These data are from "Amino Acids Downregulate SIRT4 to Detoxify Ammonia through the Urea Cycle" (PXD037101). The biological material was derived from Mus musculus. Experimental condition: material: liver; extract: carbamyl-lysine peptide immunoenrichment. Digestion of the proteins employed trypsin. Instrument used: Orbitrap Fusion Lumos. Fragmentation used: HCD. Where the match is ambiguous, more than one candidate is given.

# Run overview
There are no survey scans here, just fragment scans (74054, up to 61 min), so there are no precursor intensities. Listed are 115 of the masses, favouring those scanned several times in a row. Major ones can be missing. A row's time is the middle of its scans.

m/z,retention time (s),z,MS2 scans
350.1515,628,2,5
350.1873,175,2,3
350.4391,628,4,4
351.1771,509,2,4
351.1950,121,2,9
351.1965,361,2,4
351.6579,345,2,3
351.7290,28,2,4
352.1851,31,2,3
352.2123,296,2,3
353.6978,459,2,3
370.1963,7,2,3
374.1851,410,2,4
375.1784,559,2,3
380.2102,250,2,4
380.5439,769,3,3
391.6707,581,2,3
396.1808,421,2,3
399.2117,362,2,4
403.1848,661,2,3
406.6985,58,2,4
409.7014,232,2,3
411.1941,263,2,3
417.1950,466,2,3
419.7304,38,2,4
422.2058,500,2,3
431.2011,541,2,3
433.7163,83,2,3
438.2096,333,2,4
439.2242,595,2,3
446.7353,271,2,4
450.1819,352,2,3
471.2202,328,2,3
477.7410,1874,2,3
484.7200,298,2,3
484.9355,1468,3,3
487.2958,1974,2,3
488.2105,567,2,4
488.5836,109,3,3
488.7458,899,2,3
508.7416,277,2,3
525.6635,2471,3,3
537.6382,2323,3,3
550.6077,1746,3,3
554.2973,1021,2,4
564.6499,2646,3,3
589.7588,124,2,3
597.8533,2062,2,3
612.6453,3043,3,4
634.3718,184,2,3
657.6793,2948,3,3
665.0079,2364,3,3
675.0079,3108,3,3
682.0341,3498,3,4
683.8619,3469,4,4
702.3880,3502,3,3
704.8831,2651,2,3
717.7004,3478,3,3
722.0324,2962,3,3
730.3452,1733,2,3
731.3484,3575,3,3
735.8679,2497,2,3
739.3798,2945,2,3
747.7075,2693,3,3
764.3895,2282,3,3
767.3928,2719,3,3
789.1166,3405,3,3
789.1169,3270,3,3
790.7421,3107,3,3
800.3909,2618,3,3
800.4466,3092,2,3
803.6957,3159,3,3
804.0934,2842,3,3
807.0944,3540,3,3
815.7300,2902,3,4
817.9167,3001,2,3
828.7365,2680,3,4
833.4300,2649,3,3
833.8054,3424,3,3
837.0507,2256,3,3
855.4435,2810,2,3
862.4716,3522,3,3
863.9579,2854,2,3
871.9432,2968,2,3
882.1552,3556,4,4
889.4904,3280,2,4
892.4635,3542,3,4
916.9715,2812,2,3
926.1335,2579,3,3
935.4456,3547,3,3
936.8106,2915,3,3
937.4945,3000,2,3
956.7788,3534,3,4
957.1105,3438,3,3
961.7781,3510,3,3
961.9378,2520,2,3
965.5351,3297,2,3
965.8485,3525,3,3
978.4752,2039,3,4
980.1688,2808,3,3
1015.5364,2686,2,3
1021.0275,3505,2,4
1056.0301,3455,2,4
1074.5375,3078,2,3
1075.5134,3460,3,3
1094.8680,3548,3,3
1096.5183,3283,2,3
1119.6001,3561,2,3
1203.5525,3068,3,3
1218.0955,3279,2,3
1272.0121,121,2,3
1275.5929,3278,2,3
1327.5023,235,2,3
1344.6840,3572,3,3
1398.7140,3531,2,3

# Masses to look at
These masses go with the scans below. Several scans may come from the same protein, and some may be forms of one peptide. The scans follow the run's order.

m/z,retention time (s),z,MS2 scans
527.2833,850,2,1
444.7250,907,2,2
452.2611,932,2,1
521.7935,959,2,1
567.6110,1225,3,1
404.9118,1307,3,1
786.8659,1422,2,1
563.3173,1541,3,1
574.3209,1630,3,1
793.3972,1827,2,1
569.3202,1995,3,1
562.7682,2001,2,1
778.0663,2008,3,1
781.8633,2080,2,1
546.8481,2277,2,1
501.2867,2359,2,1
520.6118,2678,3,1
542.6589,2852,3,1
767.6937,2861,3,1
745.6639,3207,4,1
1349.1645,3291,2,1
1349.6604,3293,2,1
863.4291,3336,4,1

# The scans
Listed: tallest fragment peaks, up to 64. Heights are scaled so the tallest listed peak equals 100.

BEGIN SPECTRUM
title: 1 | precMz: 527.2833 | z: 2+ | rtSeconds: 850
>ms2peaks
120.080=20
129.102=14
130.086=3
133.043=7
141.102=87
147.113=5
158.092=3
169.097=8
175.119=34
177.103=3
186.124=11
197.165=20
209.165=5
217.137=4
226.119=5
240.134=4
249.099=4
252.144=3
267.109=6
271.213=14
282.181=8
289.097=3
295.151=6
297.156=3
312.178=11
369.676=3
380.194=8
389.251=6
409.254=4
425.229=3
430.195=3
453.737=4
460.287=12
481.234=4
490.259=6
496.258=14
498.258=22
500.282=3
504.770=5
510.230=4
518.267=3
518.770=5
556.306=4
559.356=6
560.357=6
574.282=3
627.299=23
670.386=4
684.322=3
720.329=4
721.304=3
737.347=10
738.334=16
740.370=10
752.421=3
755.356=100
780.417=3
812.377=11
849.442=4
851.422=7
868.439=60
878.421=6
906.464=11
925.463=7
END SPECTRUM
Identified fragments:
- 158.092: y1-NH3
- 175.119: y1
- 271.213: a2
- 282.181: b2-NH3
- 295.151: y2-NH3
- 312.178: y2
- 369.676: y5-NH3++
- 409.254: b3-H2O
- 481.234: y3-NH3
- 498.258: y3
- 518.770: parent-NH3++
- 556.306: b4
- 627.299: y4
- 737.347: y5-H2O
- 738.334: y5-NH3
- 755.356: y5
- 851.422: y6-NH3
- 868.439: y6
Putative peptide: K(+57.02)IQEWHR 0.65 / (+57.02)-KIQEWHR 0.25
Source protein: Carboxylesterase 3A (Ces3a, Q63880) (or a close relative)

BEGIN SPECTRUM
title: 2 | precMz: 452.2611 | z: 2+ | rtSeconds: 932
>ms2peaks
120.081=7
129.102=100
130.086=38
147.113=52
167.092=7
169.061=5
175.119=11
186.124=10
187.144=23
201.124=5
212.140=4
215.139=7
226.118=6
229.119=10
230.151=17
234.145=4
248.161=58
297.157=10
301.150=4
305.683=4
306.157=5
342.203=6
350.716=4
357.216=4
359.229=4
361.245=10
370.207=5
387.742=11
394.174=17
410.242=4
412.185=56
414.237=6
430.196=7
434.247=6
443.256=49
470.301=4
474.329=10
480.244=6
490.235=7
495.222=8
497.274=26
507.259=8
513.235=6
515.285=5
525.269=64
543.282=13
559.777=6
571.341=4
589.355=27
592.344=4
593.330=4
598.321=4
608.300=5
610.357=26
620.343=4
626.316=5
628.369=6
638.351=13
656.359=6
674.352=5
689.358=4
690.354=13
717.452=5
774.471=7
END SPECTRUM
Identified fragments:
- 129.102: y1-H2O
- 130.086: y1-NH3
- 147.113: y1
- 169.061: b2-H2O
- 186.124: GK internal
- 187.144: IT-CO internal
- 201.124: DL-CO internal
- 215.139: IT internal
- 229.119: DL internal
- 230.151: y2-H2O
- 248.161: y2
- 297.157: b3-H2O
- 301.150: GKD internal
- 342.203: DLI internal
- 350.716: y6-NH3++
- 357.216: KDL internal
- 359.229: y6++
- 361.245: y3
- 370.207: b7-H2O++
- 387.742: y7++
- 412.185: b4-H2O
- 414.237: GKDL internal
- 430.196: b4
- 443.256: parent-H2O++
- 470.301: KDLI internal
- 474.329: y4
- 515.285: a5
- 525.269: b5-H2O
- 543.282: b5
- 571.341: y5-H2O
- 589.355: y5
- 628.369: a6
- 638.351: b6-H2O
- 656.359: b6
- 717.452: y6
- 774.471: y7
Putative peptide: EGKDLITK 0.99
Source protein: Carboxylesterase 3A (Ces3a, Q63880)

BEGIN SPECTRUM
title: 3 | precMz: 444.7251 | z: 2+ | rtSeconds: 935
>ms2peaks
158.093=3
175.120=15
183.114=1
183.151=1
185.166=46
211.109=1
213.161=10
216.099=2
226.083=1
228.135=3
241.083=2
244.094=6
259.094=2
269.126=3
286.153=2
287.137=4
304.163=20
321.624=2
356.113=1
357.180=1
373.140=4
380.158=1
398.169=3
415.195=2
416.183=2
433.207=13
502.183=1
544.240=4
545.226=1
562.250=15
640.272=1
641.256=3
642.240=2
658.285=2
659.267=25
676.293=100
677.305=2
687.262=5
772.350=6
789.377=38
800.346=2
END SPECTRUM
Identified fragments:
- 158.093: y1-NH3
- 175.120: y1
- 185.166: a2
- 213.161: b2
- 216.099: NE-CO internal
- 226.083: NE-H2O internal
- 228.135: LN internal
- 241.083: EE-H2O internal
- 244.094: NE internal
- 259.094: EE internal
- 286.153: y2-H2O
- 287.137: y2-NH3
- 304.163: y2
- 357.180: LNE internal
- 373.140: NEE internal
- 415.195: y3-H2O
- 416.183: y3-NH3
- 433.207: y3
- 502.183: NEEE internal
- 544.240: y4-H2O
- 545.226: y4-NH3
- 562.250: y4
- 658.285: y5-H2O
- 659.267: y5-NH3
- 676.293: y5
- 772.350: y6-NH3
- 789.377: y6
Putative peptide: VLNEEER 0.99
Source protein: Catalase (Cat, P24270)

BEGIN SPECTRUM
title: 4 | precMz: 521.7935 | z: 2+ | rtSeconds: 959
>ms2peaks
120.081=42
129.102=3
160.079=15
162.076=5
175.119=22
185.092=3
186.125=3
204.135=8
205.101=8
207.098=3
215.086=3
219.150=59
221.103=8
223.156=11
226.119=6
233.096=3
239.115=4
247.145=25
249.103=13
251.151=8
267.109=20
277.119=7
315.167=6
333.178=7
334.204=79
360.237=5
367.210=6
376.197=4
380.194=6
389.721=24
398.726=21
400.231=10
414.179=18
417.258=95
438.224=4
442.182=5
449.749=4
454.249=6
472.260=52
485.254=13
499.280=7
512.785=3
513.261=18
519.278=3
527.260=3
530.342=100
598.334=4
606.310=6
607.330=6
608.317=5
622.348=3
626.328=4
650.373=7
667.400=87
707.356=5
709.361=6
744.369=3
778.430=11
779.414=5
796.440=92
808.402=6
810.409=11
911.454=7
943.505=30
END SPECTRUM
Identified fragments:
- 120.081: imm F
- 175.119: y1
- 219.150: a2
- 223.156: HI-CO internal
- 239.115: EH-CO internal
- 247.145: b2
- 251.151: HI internal
- 267.109: EH internal
- 277.119: FE internal
- 333.178: b6-H2O++
- 334.204: y5++
- 360.237: y2
- 380.194: EHI internal
- 389.721: y6-H2O++
- 398.726: y6++
- 400.231: y3-NH3
- 414.179: FEH internal
- 417.258: y3
- 472.260: y7++
- 512.785: parent-H2O++
- 527.260: FEHI internal
- 530.342: y4
- 598.334: a5
- 608.317: b5-H2O
- 626.328: b5
- 650.373: y5-NH3
- 667.400: y5
- 778.430: y6-H2O
- 779.414: y6-NH3
- 796.440: y6
- 943.505: y7
Putative peptide: VFEHIGK(+57.02)R 0.90
Source protein: Catalase (Cat, P24270)

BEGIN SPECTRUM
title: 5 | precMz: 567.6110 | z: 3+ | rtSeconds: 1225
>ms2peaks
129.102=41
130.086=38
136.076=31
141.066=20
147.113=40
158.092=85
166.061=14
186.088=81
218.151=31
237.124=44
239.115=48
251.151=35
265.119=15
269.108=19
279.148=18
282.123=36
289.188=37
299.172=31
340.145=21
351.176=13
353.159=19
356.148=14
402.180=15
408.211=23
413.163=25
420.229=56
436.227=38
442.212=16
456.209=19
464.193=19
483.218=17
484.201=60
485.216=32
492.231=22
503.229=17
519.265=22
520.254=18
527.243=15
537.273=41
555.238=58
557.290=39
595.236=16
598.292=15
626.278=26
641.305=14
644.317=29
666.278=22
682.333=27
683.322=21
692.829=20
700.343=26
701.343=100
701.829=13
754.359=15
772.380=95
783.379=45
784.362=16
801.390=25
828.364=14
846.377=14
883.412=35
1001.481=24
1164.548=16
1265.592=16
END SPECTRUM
Identified fragments:
- 129.102: y1-H2O
- 130.086: y1-NH3
- 136.076: imm Y
- 147.113: y1
- 158.092: a2
- 186.088: b2
- 218.151: y2
- 237.124: TY-CO internal
- 239.115: HT internal
- 251.151: IH internal
- 265.119: TY internal
- 269.108: HM internal
- 279.148: y5++
- 282.123: GSH internal
- 289.188: y3
- 299.172: b3
- 340.145: HMA internal
- 351.176: y7++
- 353.159: AGSH internal
- 402.180: HTY internal
- 413.163: GSHM internal
- 420.229: y4
- 436.227: b4
- 442.212: y9-NH3++
- 492.231: b9-NH3++
- 503.229: HTYT internal
- 519.265: b5-H2O
- 520.254: b5-NH3
- 537.273: b5
- 557.290: y5
- 641.305: b12++
- 644.317: y6
- 682.333: b6-H2O
- 683.322: b6-NH3
- 692.829: y13-H2O++
- 700.343: b6
- 701.343: y7
- 701.829: y13++
- 772.380: y8
- 783.379: b7-H2O
- 784.362: b7-NH3
- 801.390: b7
- 883.412: y9-NH3
- 1001.481: y10
- 1164.548: y11
- 1265.592: y12
Putative peptide: NAIHTYTQAGSHMAAK 0.99
Source protein: Catalase (Cat, P24270)

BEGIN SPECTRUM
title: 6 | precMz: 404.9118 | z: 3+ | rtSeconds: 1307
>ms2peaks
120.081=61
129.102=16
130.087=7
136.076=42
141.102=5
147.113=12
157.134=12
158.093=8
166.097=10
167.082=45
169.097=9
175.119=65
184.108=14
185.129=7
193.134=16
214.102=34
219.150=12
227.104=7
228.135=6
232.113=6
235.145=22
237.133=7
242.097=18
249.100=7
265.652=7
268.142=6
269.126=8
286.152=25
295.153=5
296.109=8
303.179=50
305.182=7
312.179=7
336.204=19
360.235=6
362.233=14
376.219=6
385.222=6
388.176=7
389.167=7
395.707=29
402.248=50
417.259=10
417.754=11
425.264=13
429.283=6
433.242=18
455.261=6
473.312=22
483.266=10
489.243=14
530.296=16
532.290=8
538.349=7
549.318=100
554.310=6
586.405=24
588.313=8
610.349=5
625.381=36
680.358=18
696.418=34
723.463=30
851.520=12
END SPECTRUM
Identified fragments:
- 136.076: imm Y
- 158.093: y1-NH3
- 175.119: y1
- 235.145: a2
- 360.235: y2
- 362.233: y5++
- 417.754: y6-NH3++
- 586.405: y4
- 723.463: y5
- 851.520: y6
Putative peptide: VYVQHLLK(+57.02)R 0.90
Source protein: NADPH--cytochrome P450 reductase (Por, P37040)

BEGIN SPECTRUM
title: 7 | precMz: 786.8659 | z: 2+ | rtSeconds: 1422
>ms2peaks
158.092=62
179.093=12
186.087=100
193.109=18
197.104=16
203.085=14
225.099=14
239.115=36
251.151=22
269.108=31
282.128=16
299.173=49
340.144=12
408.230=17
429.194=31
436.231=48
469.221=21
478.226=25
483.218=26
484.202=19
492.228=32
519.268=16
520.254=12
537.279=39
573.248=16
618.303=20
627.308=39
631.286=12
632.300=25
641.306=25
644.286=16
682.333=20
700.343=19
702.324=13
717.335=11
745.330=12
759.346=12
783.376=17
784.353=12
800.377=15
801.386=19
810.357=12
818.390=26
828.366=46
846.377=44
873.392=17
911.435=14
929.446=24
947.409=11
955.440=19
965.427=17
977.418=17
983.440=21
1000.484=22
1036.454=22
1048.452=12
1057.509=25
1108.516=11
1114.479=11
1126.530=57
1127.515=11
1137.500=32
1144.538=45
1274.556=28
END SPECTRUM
Against scan 5, the neutral mass is about 128.09 Da lighter. The peaks in common include scan 5's b2, b3, b4, b5, b6, b7 and b12++. Moved by the same mass: scan 5's y5 to 429.194 (y4 here), y7 to 573.248 (y6 here), y8 to 644.286 (y7 here), y10 to 873.392 (y9 here), y11 to 1036.454 (y10 here).
Identified fragments:
- 158.092: a2
- 186.087: b2
- 197.104: SH-CO internal
- 203.085: MA internal
- 225.099: SH internal
- 239.115: HT internal
- 251.151: IH internal
- 269.108: HM internal
- 299.173: b3
- 340.144: HMA internal
- 429.194: y4
- 436.231: b4
- 492.228: b9-NH3++
- 519.268: b5-H2O
- 520.254: b5-NH3
- 537.279: b5
- 573.248: y6
- 632.300: b12-H2O++
- 641.306: b12++
- 644.286: y7
- 682.333: b6-H2O
- 700.343: b6
- 783.376: b7-H2O
- 784.353: b7-NH3
- 801.386: b7
- 873.392: y9
- 911.435: b8-H2O
- 929.446: b8
- 1000.484: b9
- 1036.454: y10
- 1057.509: b10
- 1126.530: b11-H2O
- 1127.515: b11-NH3
- 1137.500: y11
- 1144.538: b11
- 1274.556: y12
Putative peptide: NAIHTYTQAGSHMAA 0.99
Source protein: Catalase (Cat, P24270)

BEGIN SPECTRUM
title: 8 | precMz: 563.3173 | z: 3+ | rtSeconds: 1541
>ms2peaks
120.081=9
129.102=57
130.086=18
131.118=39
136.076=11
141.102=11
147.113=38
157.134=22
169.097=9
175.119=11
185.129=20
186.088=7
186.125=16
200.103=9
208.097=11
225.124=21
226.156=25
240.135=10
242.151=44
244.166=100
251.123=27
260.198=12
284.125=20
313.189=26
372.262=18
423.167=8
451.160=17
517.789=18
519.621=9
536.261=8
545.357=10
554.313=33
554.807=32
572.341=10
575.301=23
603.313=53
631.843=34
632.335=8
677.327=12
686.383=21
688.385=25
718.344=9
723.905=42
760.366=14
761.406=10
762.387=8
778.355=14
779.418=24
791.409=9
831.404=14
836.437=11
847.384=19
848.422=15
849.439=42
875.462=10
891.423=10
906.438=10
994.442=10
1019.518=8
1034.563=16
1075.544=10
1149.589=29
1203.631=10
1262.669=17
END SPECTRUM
Identified fragments:
- 129.102: y1-H2O
- 130.086: y1-NH3
- 136.076: imm Y
- 147.113: y1
- 157.134: AL-CO internal
- 185.129: AL internal
- 186.088: NA internal
- 200.103: QA internal
- 225.124: b2-NH3
- 226.156: y2-H2O
- 242.151: b2
- 244.166: y2
- 313.189: b3
- 372.262: y3
- 517.789: y8++
- 572.341: y5
- 575.301: y9++
- 631.843: y10++
- 686.383: y6
- 688.385: y11++
- 723.905: y12++
- 779.418: y13-NH3++
- 849.439: y7
- 1034.563: y8
- 1149.589: y9
- 1262.669: y10
Putative peptide: IQALLDK(+57.02)YNAEKPK 0.90
Source protein: Catalase (Cat, P24270)

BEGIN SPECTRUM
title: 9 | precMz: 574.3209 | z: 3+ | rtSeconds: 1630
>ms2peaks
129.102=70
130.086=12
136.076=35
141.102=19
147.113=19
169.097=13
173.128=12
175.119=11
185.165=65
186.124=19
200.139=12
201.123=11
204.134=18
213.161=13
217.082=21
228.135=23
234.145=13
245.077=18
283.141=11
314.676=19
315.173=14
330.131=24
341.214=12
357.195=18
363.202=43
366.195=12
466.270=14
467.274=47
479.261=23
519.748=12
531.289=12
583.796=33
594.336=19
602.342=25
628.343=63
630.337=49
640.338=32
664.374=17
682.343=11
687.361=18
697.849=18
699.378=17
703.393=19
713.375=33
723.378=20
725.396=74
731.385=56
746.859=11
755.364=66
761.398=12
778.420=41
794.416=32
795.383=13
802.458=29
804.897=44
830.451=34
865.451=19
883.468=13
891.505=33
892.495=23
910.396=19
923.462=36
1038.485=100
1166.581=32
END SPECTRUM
Identified fragments:
- 129.102: y1-H2O
- 130.086: y1-NH3
- 147.113: y1
- 200.139: b2
- 357.195: y7-H2O++
- 366.195: y7++
- 602.342: y6
- 664.374: b7-NH3
- 713.375: y7-H2O
- 731.385: y7
- 761.398: y15++
- 778.420: b8
- 830.451: y8
- 891.505: b9
Putative peptide: AKDIVPGD(-18.01)IVEIAVGDK 0.20 / AKD(-18.01)IVPGDIVEIAVGDK 0.15 / something unlisted 0.65
Source protein: Sarcoplasmic/endoplasmic reticulum calcium ATPase 2 (Atp2a2, O55143), if the peptide is right

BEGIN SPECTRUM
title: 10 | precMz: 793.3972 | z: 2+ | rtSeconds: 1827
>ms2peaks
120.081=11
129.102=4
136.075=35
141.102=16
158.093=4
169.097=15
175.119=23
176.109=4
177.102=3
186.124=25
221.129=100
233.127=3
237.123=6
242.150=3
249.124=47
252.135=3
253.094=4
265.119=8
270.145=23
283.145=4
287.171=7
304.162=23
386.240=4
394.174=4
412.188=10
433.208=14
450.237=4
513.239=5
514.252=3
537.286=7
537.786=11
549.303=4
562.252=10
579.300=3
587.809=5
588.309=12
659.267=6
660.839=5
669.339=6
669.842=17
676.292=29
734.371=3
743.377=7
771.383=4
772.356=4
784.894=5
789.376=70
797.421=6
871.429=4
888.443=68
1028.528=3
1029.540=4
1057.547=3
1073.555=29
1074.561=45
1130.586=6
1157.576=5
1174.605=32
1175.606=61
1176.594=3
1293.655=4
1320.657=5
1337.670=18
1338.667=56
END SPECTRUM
Compared with scan 3, this peptide measures about 697.34 Da heavier. Recurring here: scan 3's y1, y2, y3, y4, y5 and y6.
Identified fragments:
- 120.081: imm F
- 136.075: imm Y
- 158.093: y1-NH3
- 175.119: y1
- 221.129: a2
- 237.123: YT-CO internal
- 249.124: b2
- 265.119: YT internal
- 287.171: TK(+57.02) internal
- 304.162: y2
- 386.240: TK(+57.02)V internal
- 394.174: b3-H2O
- 412.188: b3
- 433.208: y3
- 450.237: YTK(+57.02) internal
- 513.239: b4
- 537.286: y8++
- 549.303: YTK(+57.02)V internal
- 562.252: y4
- 579.300: y9-NH3++
- 587.809: y9++
- 659.267: y5-NH3
- 669.339: y10++
- 676.292: y5
- 772.356: y6-NH3
- 784.894: parent-NH3++
- 789.376: y6
- 797.421: b6
- 888.443: y7
- 1073.555: y8
- 1157.576: y9-NH3
- 1174.605: y9
- 1320.657: y10-NH3
- 1337.670: y10
Putative peptide: TFYTK(+57.02)VLNEEER 0.90
Source protein: Catalase (Cat, P24270)

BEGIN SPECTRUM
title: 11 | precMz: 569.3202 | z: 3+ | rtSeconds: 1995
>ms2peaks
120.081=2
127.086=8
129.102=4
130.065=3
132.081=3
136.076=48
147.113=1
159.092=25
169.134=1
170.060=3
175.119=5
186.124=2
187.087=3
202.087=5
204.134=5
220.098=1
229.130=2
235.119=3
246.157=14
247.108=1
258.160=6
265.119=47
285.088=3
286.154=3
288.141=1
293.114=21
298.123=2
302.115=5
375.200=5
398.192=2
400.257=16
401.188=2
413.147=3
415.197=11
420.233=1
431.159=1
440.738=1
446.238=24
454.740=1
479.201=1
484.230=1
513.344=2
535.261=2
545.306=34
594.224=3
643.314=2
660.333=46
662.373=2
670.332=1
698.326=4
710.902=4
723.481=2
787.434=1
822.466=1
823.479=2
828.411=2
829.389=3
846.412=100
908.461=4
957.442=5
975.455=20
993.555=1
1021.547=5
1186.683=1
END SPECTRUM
Identified fragments:
- 129.102: y1-H2O
- 136.076: imm Y
- 147.113: y1
- 159.092: imm W
- 186.124: y2-H2O
- 204.134: y2
- 258.160: a2
- 286.154: b2
- 400.257: y4
- 420.233: PHK(+57.02) internal
- 513.344: y5
- 535.261: PHK(+57.02)D internal
- 662.373: y11++
- 698.326: PHK(+57.02)DY internal
- 710.902: y12++
- 723.481: y7
- 1186.683: y10
Putative peptide: VWPHK(+57.02)DYPLIPVGK 0.70 / something unlisted 0.30
Source protein: Catalase (Cat, P24270), if the peptide is right

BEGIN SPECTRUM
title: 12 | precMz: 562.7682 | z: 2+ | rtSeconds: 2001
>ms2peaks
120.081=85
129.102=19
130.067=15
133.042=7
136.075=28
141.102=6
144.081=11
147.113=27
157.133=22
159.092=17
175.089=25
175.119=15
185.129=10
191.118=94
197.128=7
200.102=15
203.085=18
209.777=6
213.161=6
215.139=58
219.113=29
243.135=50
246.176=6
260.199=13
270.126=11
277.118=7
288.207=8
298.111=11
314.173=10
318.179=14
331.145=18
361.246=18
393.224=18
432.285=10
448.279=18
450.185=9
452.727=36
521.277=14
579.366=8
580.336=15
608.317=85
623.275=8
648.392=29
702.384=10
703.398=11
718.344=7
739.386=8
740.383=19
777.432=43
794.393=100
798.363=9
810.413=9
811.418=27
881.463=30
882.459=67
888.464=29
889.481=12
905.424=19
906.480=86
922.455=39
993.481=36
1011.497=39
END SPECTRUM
Identified fragments:
- 120.081: imm F
- 159.092: imm W
- 175.089: a2
- 175.119: y1
- 203.085: b2
- 331.145: b3
- 393.224: y3
- 452.727: y7-H2O++
- 521.277: y4
- 608.317: y5
- 794.393: y6
- 905.424: y7-NH3
- 922.455: y7
- 993.481: y8
Putative peptide: MAQWSQFAR 0.99
Source protein: Carboxylesterase 3A (Ces3a, Q63880) (or a close relative)

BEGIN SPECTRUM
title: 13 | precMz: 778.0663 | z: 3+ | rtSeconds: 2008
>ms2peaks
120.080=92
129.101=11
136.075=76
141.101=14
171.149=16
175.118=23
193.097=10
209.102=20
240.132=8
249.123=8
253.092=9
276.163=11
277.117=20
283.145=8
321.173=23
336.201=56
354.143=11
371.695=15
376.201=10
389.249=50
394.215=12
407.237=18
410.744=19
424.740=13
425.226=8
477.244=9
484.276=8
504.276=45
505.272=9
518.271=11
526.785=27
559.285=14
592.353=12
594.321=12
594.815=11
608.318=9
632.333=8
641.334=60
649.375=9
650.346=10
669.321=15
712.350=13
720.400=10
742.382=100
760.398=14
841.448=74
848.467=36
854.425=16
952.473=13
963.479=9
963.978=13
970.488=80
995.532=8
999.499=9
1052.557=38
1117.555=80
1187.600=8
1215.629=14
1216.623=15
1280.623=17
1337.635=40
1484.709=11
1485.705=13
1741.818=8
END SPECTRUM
Identified fragments:
- 120.080: imm F
- 136.075: imm Y
- 171.149: a2
- 175.118: y1
- 209.102: HA internal
- 249.123: FE-CO internal
- 253.092: HD internal
- 276.163: y2
- 277.117: FE internal
- 321.173: y5++
- 336.201: b3
- 371.695: y6++
- 389.249: y3
- 394.215: HAK(+57.02) internal
- 407.237: b4
- 424.740: b9++
- 477.244: y8-NH3++
- 504.276: y4
- 518.271: b11-NH3++
- 526.785: b11++
- 559.285: y9++
- 592.353: b5
- 608.318: b12++
- 641.334: y5
- 649.375: b6
- 669.321: y11++
- 742.382: y6
- 760.398: b8-NH3
- 841.448: y7
- 848.467: b9
- 952.473: y8-H2O
- 963.479: y17++
- 963.978: y17++ isotope
- 970.488: y8
- 995.532: b10
- 1052.557: b11
- 1117.555: y9
- 1215.629: b12
- 1216.623: b12 isotope
- 1280.623: y10
- 1337.635: y11
- 1484.709: y12
- 1485.705: y12 isotope
Putative peptide: VVHAK(+57.02)GAGAFGYFEVTHDITR 0.90
Source protein: Catalase (Cat, P24270)

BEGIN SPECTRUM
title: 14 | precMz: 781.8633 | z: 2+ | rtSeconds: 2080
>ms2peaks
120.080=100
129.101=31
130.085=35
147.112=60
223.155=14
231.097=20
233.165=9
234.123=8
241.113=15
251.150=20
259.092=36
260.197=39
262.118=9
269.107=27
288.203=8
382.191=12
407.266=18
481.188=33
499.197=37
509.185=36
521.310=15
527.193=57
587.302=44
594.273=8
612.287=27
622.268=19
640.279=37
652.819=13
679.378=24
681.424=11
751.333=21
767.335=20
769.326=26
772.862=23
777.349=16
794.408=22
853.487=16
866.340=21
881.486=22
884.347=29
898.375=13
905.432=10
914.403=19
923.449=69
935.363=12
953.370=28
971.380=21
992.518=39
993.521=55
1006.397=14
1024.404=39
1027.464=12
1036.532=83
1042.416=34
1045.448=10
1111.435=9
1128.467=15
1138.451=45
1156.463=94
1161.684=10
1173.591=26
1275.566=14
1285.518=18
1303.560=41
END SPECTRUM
Identified fragments:
- 120.080: imm F
- 129.101: y1-H2O
- 130.085: y1-NH3
- 147.112: y1
- 223.155: HL-CO internal
- 231.097: a2
- 234.123: NF-CO internal
- 241.113: MH-CO internal
- 251.150: HL internal
- 259.092: b2
- 260.197: y2
- 262.118: NF internal
- 269.107: MH internal
- 382.191: MHL internal
- 407.266: y3
- 499.197: a4
- 509.185: b4-H2O
- 521.310: y4
- 527.193: b4
- 587.302: y10++
- 622.268: b5-H2O
- 640.279: b5
- 652.819: y11++
- 679.378: y6
- 769.326: b6
- 772.862: parent-H2O++
- 794.408: y7
- 866.340: b7-H2O
- 884.347: b7
- 905.432: y8-H2O
- 923.449: y8
- 953.370: b8-H2O
- 971.380: b8
- 1024.404: b9-H2O
- 1036.532: y9
- 1042.416: b9
- 1128.467: a10
- 1138.451: b10-H2O
- 1156.463: b10
- 1173.591: y10
- 1285.518: b11-H2O
Putative peptide: EEMHLEDSANFIK 0.99
Source protein: Sarcoplasmic/endoplasmic reticulum calcium ATPase 2 (Atp2a2, O55143)

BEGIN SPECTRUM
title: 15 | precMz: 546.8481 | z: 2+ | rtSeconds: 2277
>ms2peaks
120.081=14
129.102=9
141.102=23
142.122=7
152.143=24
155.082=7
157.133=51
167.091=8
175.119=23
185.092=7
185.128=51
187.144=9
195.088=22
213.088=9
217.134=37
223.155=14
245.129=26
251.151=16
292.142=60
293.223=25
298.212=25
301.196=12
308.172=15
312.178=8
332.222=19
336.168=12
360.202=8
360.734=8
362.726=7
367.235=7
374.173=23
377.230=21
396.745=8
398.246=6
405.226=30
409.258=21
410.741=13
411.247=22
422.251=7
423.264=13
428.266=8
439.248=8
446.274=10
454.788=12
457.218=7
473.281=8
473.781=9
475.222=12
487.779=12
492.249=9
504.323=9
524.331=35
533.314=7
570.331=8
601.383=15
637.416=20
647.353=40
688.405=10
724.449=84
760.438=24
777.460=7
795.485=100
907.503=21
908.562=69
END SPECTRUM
Identified fragments:
- 157.133: a2
- 175.119: y1
- 185.128: b2
- 298.212: b3
- 312.178: y2
- 362.726: y6++
- 398.246: y7++
- 411.247: y3
- 446.274: y8-NH3++
- 454.788: y8++
- 524.331: y4
- 637.416: y5
- 724.449: y6
- 795.485: y7
- 908.562: y8
Putative peptide: ALLASLIVHR 0.99
Source protein: Aldehyde dehydrogenase (Aldh3a2, Q99PH4)

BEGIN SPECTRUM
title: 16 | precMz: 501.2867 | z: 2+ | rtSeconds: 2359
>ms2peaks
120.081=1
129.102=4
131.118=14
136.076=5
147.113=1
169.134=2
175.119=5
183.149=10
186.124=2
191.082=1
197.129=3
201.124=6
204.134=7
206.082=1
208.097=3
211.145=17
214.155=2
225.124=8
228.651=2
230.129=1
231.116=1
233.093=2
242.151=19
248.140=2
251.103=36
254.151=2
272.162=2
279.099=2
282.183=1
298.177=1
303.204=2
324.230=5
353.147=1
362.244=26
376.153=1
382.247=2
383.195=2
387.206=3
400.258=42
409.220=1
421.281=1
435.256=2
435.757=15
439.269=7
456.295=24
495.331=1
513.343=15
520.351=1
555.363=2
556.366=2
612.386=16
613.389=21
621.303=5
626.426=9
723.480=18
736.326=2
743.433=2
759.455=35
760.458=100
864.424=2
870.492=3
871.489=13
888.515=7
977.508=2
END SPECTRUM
Identified fragments:
- 129.102: y1-H2O
- 136.076: imm Y
- 147.113: y1
- 186.124: y2-H2O
- 204.134: y2
- 251.103: a2
- 254.151: PVG internal
- 279.099: b2
- 303.204: y3
- 324.230: PLI internal
- 362.244: y7++
- 376.153: b3
- 382.247: y4-H2O
- 400.258: y4
- 421.281: PLIP internal
- 513.343: y5
- 520.351: PLIPV internal
- 626.426: y6
- 723.480: y7
Putative peptide: DYPLIPVGK 0.99
Source protein: Catalase (Cat, P24270)
Likely interfering peptide: IQFGVPLAR (2+), giving y1 175.119, b2 242.151, y4 456.295, y5 555.363, y6 612.386, y7 759.455

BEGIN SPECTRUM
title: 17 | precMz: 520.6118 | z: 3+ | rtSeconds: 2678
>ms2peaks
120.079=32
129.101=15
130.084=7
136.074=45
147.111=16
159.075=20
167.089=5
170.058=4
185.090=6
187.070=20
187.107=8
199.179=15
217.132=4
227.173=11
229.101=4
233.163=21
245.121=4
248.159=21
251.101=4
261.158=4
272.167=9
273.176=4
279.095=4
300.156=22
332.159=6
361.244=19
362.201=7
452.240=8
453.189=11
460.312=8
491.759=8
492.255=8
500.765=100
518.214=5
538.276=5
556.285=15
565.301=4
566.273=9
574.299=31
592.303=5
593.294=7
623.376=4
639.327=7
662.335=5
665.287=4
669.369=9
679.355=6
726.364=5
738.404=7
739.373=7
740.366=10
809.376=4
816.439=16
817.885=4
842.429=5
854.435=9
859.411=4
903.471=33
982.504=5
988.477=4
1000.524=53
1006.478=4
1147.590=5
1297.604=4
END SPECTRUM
Identified fragments:
- 120.079: imm F
- 130.084: y1-NH3
- 147.111: y1
- 159.075: a2
- 187.070: b2
- 300.156: b3
- 332.159: FPS internal
- 362.201: y3
- 452.240: y7++
- 491.759: y8-H2O++
- 492.255: y8-NH3++
- 500.765: y8++
- 538.276: y4-H2O
- 556.285: y4
- 574.299: y9++
- 639.327: PSFIH(+57.02) internal
- 669.369: y5
- 726.364: PSFIH(+57.02)S internal
- 816.439: y6
- 903.471: y7
- 982.504: y8-H2O
- 1000.524: y8
- 1147.590: y9
Putative peptide: DAILFPSFIH(+57.02)SQK 0.45 / DALLFPSFIH(+57.02)SQK 0.45
Source protein: Catalase (Cat, P24270)

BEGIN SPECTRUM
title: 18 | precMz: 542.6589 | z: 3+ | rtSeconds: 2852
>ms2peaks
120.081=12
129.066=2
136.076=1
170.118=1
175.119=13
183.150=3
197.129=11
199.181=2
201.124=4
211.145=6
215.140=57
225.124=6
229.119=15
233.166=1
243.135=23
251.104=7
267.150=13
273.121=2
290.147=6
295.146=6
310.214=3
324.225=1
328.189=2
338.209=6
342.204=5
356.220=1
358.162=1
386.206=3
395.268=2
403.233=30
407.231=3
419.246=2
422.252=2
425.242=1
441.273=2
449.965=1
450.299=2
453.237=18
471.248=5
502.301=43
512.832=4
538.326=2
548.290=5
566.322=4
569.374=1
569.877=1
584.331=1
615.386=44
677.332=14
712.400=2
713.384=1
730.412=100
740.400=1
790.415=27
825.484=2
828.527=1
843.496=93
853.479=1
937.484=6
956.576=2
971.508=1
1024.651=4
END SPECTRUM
Identified fragments:
- 136.076: imm Y
- 251.104: a2
- 449.965: y12+++
- 450.299: y12+++ isotope
- 512.832: y9++
- 569.374: y10++
- 569.877: y10++ isotope
- 828.527: y7
- 1024.651: y9
Putative peptide: DYPLIPVGK(+57.02)LVLNK 0.25 / DYPLIPVGKLVLNK(+57.02) 0.05 / something unlisted 0.70
Source protein: Catalase (Cat, P24270), if the peptide is right

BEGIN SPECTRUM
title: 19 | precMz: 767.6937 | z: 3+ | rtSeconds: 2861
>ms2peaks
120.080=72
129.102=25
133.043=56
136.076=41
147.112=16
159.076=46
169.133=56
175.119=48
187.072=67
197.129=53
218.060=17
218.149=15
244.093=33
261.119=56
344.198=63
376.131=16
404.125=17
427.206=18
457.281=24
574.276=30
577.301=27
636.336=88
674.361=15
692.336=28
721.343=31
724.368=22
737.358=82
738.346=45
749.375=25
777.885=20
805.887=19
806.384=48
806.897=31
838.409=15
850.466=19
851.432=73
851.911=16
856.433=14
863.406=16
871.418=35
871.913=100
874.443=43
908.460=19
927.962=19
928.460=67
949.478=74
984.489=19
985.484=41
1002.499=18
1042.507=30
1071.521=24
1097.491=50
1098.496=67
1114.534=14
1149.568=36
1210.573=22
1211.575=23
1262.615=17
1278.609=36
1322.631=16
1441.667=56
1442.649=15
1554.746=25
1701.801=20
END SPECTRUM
Identified fragments:
- 120.080: imm F
- 129.102: y1-H2O
- 133.043: imm C(cam)
- 136.076: imm Y
- 147.112: y1
- 159.076: a2
- 187.072: b2
- 218.149: y2
- 244.093: b3
- 344.198: PVF internal
- 376.131: a4
- 404.125: b4
- 457.281: PVFL internal
- 636.336: y6
- 721.343: y12++
- 777.885: y13++
- 851.432: y14++
- 856.433: y8-H2O
- 874.443: y8
- 949.478: y16++
- 984.489: y9-H2O
- 985.484: y9-NH3
- 1002.499: y9
- 1149.568: y10
- 1278.609: y11
- 1441.667: y12
- 1554.746: y13
- 1701.801: y14
Putative peptide: DAGC(+57.02)PVFLYEFQHTPSSFAK 0.99
Source protein: Carboxylesterase 3A (Ces3a, Q63880) (or a close relative)
Likely interfering peptide: KGDIYFNSGDLLMIDRENFVYFHDR (4+), giving y1 175.119, y3 427.206, y4 574.276, b5 577.301, b6 724.368, b7 838.409, b10 1097.491, b11 1210.573

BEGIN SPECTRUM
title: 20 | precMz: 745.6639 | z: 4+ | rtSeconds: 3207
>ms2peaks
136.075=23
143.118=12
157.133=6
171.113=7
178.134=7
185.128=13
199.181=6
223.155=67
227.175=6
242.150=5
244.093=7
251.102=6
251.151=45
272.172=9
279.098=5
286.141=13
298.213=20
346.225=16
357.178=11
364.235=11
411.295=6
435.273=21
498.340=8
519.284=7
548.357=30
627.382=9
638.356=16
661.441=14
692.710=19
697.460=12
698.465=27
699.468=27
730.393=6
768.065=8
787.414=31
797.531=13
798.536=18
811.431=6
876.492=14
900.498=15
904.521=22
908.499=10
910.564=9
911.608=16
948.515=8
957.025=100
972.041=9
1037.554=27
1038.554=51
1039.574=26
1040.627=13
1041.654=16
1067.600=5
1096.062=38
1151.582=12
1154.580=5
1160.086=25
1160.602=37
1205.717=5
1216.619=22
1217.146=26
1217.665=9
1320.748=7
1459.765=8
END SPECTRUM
Identified fragments:
- 136.075: imm Y
- 157.133: LA-CO internal
- 185.128: LA internal
- 199.181: IL-CO internal
- 223.155: a2
- 227.175: IL internal
- 242.150: LQ internal
- 244.093: QD internal
- 251.102: DY-CO internal
- 251.151: b2
- 272.172: y2
- 279.098: DY internal
- 298.213: ILA internal
- 346.225: b3-H2O
- 357.178: LQD internal
- 364.235: b3
- 411.295: ILAI internal
- 435.273: b4
- 498.340: y4
- 519.284: y8++
- 548.357: b5
- 627.382: y5
- 638.356: y16+++
- 661.441: b6
- 692.710: y17+++
- 730.393: y12++
- 787.414: y6
- 811.431: y20+++
- 900.498: y7
- 904.521: b8
- 908.499: y15++
- 948.515: y16-NH3++
- 957.025: y16++
- 972.041: b17++
- 1037.554: y8
- 1038.554: y17++
- 1067.600: b9
- 1096.062: y18++
- 1151.582: y19-NH3++
- 1160.086: y19++
- 1459.765: y12
Putative peptide: HILAILQDYPSLRPPIDHLC(+57.02)ELLPR 0.99
Source protein: NADPH--cytochrome P450 reductase (Por, P37040)

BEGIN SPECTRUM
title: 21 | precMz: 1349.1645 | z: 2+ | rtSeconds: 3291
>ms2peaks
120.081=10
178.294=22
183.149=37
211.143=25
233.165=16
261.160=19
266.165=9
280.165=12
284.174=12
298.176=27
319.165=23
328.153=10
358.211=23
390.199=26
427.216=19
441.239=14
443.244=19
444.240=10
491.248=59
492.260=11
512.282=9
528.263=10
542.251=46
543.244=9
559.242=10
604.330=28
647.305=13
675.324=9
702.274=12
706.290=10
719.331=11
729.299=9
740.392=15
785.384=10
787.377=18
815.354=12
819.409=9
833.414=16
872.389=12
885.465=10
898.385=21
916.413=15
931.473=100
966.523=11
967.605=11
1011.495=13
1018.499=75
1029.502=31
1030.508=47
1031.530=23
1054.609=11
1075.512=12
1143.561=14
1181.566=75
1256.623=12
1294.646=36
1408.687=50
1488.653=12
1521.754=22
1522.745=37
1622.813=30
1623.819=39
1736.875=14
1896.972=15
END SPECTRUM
Identified fragments:
- 120.081: imm F
- 183.149: PI-CO internal
- 211.143: PI internal
- 233.165: a2
- 261.160: b2
- 280.165: PIS-H2O internal
- 298.176: PIS internal
- 319.165: y3
- 328.153: PTE internal
- 358.211: b3
- 390.199: y4
- 427.216: PISE internal
- 491.248: y5
- 604.330: y6
- 702.274: PISEDC(+57.02) internal
- 931.473: y9
- 1018.499: y10
- 1075.512: b9
- 1181.566: y11
- 1294.646: y12
- 1408.687: y13
- 1521.754: y14
- 1522.745: y14 isotope
- 1622.813: y15
- 1623.819: y15 isotope
Putative peptide: IFPISEDC(+57.02)LTLNIYSPTEITAGDK 0.99
Source protein: Carboxylesterase 3A (Ces3a, Q63880) (or a close relative)

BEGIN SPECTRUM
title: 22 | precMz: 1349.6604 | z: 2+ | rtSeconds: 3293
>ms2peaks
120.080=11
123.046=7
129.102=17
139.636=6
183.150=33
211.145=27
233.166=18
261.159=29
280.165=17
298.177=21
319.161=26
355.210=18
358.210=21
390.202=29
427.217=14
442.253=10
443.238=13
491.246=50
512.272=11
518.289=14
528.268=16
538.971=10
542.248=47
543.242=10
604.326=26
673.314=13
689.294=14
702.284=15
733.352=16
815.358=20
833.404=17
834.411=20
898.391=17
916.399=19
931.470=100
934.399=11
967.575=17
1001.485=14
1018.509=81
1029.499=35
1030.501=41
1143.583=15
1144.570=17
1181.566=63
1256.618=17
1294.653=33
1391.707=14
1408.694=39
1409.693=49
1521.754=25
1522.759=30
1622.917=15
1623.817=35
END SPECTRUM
Relative to scan 21, the neutral mass is about 0.99 Da heavier. The peaks in common include scan 21's y3, y4, y5, y6, y9, y10, y11 and y12. Moved by the same mass: scan 21's y13 to 1409.693, y14 to 1522.759, y15 to 1623.817.
Identified fragments:
- 120.080: imm F
- 129.102: y1-H2O
- 183.150: PI-CO internal
- 211.145: PI internal
- 233.166: a2
- 261.159: b2
- 280.165: PIS-H2O internal
- 298.177: PIS internal
- 319.161: y3
- 358.210: b3
- 390.202: y4
- 427.217: PISE internal
- 491.246: y5
- 542.248: PISED internal
- 604.326: y6
- 834.411: y8
- 931.470: y9
- 1001.485: y10-NH3
- 1018.509: y10
- 1181.566: y11
- 1294.653: y12
- 1409.693: y13
- 1522.759: y14
- 1623.817: y15
Putative peptide: IFPISEDC(+57.02)LTLN(+0.98)IYSPTEITAGDK 0.90
Source protein: Carboxylesterase 3A (Ces3a, Q63880) (or a close relative)

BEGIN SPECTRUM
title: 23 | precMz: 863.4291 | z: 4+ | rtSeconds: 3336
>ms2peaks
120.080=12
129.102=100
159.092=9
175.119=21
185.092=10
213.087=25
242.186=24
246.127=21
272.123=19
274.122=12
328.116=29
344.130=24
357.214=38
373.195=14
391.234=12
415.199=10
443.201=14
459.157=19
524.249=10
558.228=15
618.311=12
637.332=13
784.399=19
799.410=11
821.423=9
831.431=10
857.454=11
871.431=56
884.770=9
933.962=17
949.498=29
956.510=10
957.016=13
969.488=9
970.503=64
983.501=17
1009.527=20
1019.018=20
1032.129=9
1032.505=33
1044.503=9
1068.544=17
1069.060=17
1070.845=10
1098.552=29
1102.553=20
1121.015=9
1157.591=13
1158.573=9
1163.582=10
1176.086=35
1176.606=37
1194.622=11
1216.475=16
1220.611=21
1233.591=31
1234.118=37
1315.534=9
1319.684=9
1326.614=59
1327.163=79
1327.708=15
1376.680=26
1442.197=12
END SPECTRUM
Identified fragments:
- 120.080: imm F
- 159.092: imm W
- 175.119: y1
- 242.186: b2
- 328.116: DPD internal
- 344.130: PDM internal
- 357.214: b3
- 459.157: DPDM internal
- 524.249: y4
- 618.311: y10++
- 637.332: y5
- 784.399: y6
- 799.410: b7
- 831.431: y14++
- 871.431: y7
- 884.770: y21+++
- 957.016: y16-H2O++
- 970.503: y8
- 1009.527: y17++
- 1098.552: y9
- 1102.553: y18++
- 1176.086: y19++
Putative peptide: LKDPDMVWDFWSLRPESLHQVSFLFSDR 0.99
Source protein: Catalase (Cat, P24270)

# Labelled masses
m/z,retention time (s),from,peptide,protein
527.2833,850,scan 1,K(+57.02)IQEWHR (site uncertain),Ces3a (or a close relative)
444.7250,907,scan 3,VLNEEER,Cat
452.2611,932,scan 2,EGKDLITK,Ces3a
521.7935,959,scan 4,VFEHIGK(+57.02)R,Cat
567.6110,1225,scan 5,NAIHTYTQAGSHMAAK,Cat
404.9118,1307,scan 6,VYVQHLLK(+57.02)R,Por
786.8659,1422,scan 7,NAIHTYTQAGSHMAA,Cat
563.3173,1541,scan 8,IQALLDK(+57.02)YNAEKPK,Cat
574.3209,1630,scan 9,AKDIVPGD(-18.01)IVEIAVGDK (only a guess),"Atp2a2, if the peptide is right"
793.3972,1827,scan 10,TFYTK(+57.02)VLNEEER,Cat
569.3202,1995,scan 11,VWPHK(+57.02)DYPLIPVGK (uncertain),"Cat, if the peptide is right"
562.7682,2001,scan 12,MAQWSQFAR,Ces3a (or a close relative)
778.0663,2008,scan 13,VVHAK(+57.02)GAGAFGYFEVTHDITR,Cat
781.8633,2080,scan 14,EEMHLEDSANFIK,Atp2a2
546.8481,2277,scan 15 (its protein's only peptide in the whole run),ALLASLIVHR,Aldh3a2 (rests on one peptide)
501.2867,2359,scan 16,DYPLIPVGK,Cat
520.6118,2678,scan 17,DAILFPSFIH(+57.02)SQK (I or L uncertain),Cat
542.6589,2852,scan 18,DYPLIPVGK(+57.02)LVLNK (only a guess),"Cat, if the peptide is right"
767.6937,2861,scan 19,DAGC(+57.02)PVFLYEFQHTPSSFAK,Ces3a (or a close relative)
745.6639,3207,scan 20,HILAILQDYPSLRPPIDHLC(+57.02)ELLPR,Por
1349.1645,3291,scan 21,IFPISEDC(+57.02)LTLNIYSPTEITAGDK,Ces3a (or a close relative)
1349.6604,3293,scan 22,IFPISEDC(+57.02)LTLN(+0.98)IYSPTEITAGDK,Ces3a (or a close relative)
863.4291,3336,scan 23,LKDPDMVWDFWSLRPESLHQVSFLFSDR,Cat

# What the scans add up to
- Scans 1, 2, 12, 19, 21 and 22: 5 peptides of Carboxylesterase 3A (Ces3a, Q63880). These scans cover residues 120-143, 300-307, 431-450, 497-505 and 554-560 of its 571 residues. 4 of the peptides could also come from a close relative.
- Scans 3, 4, 5, 7, 8, 10, 13, 16, 17 and 23: 10 peptides of Catalase (Cat, P24270). These scans cover residues 73-93, 99-106, 157-169, 176-203, 307-315, 445-456 and 493-522 of its 527 residues. Scans 11 and 18 may belong here too.
- Scans 6 and 20: 2 peptides of NADPH--cytochrome P450 reductase (Por, P37040). These scans cover residues 426-450 and 603-611 of its 678 residues.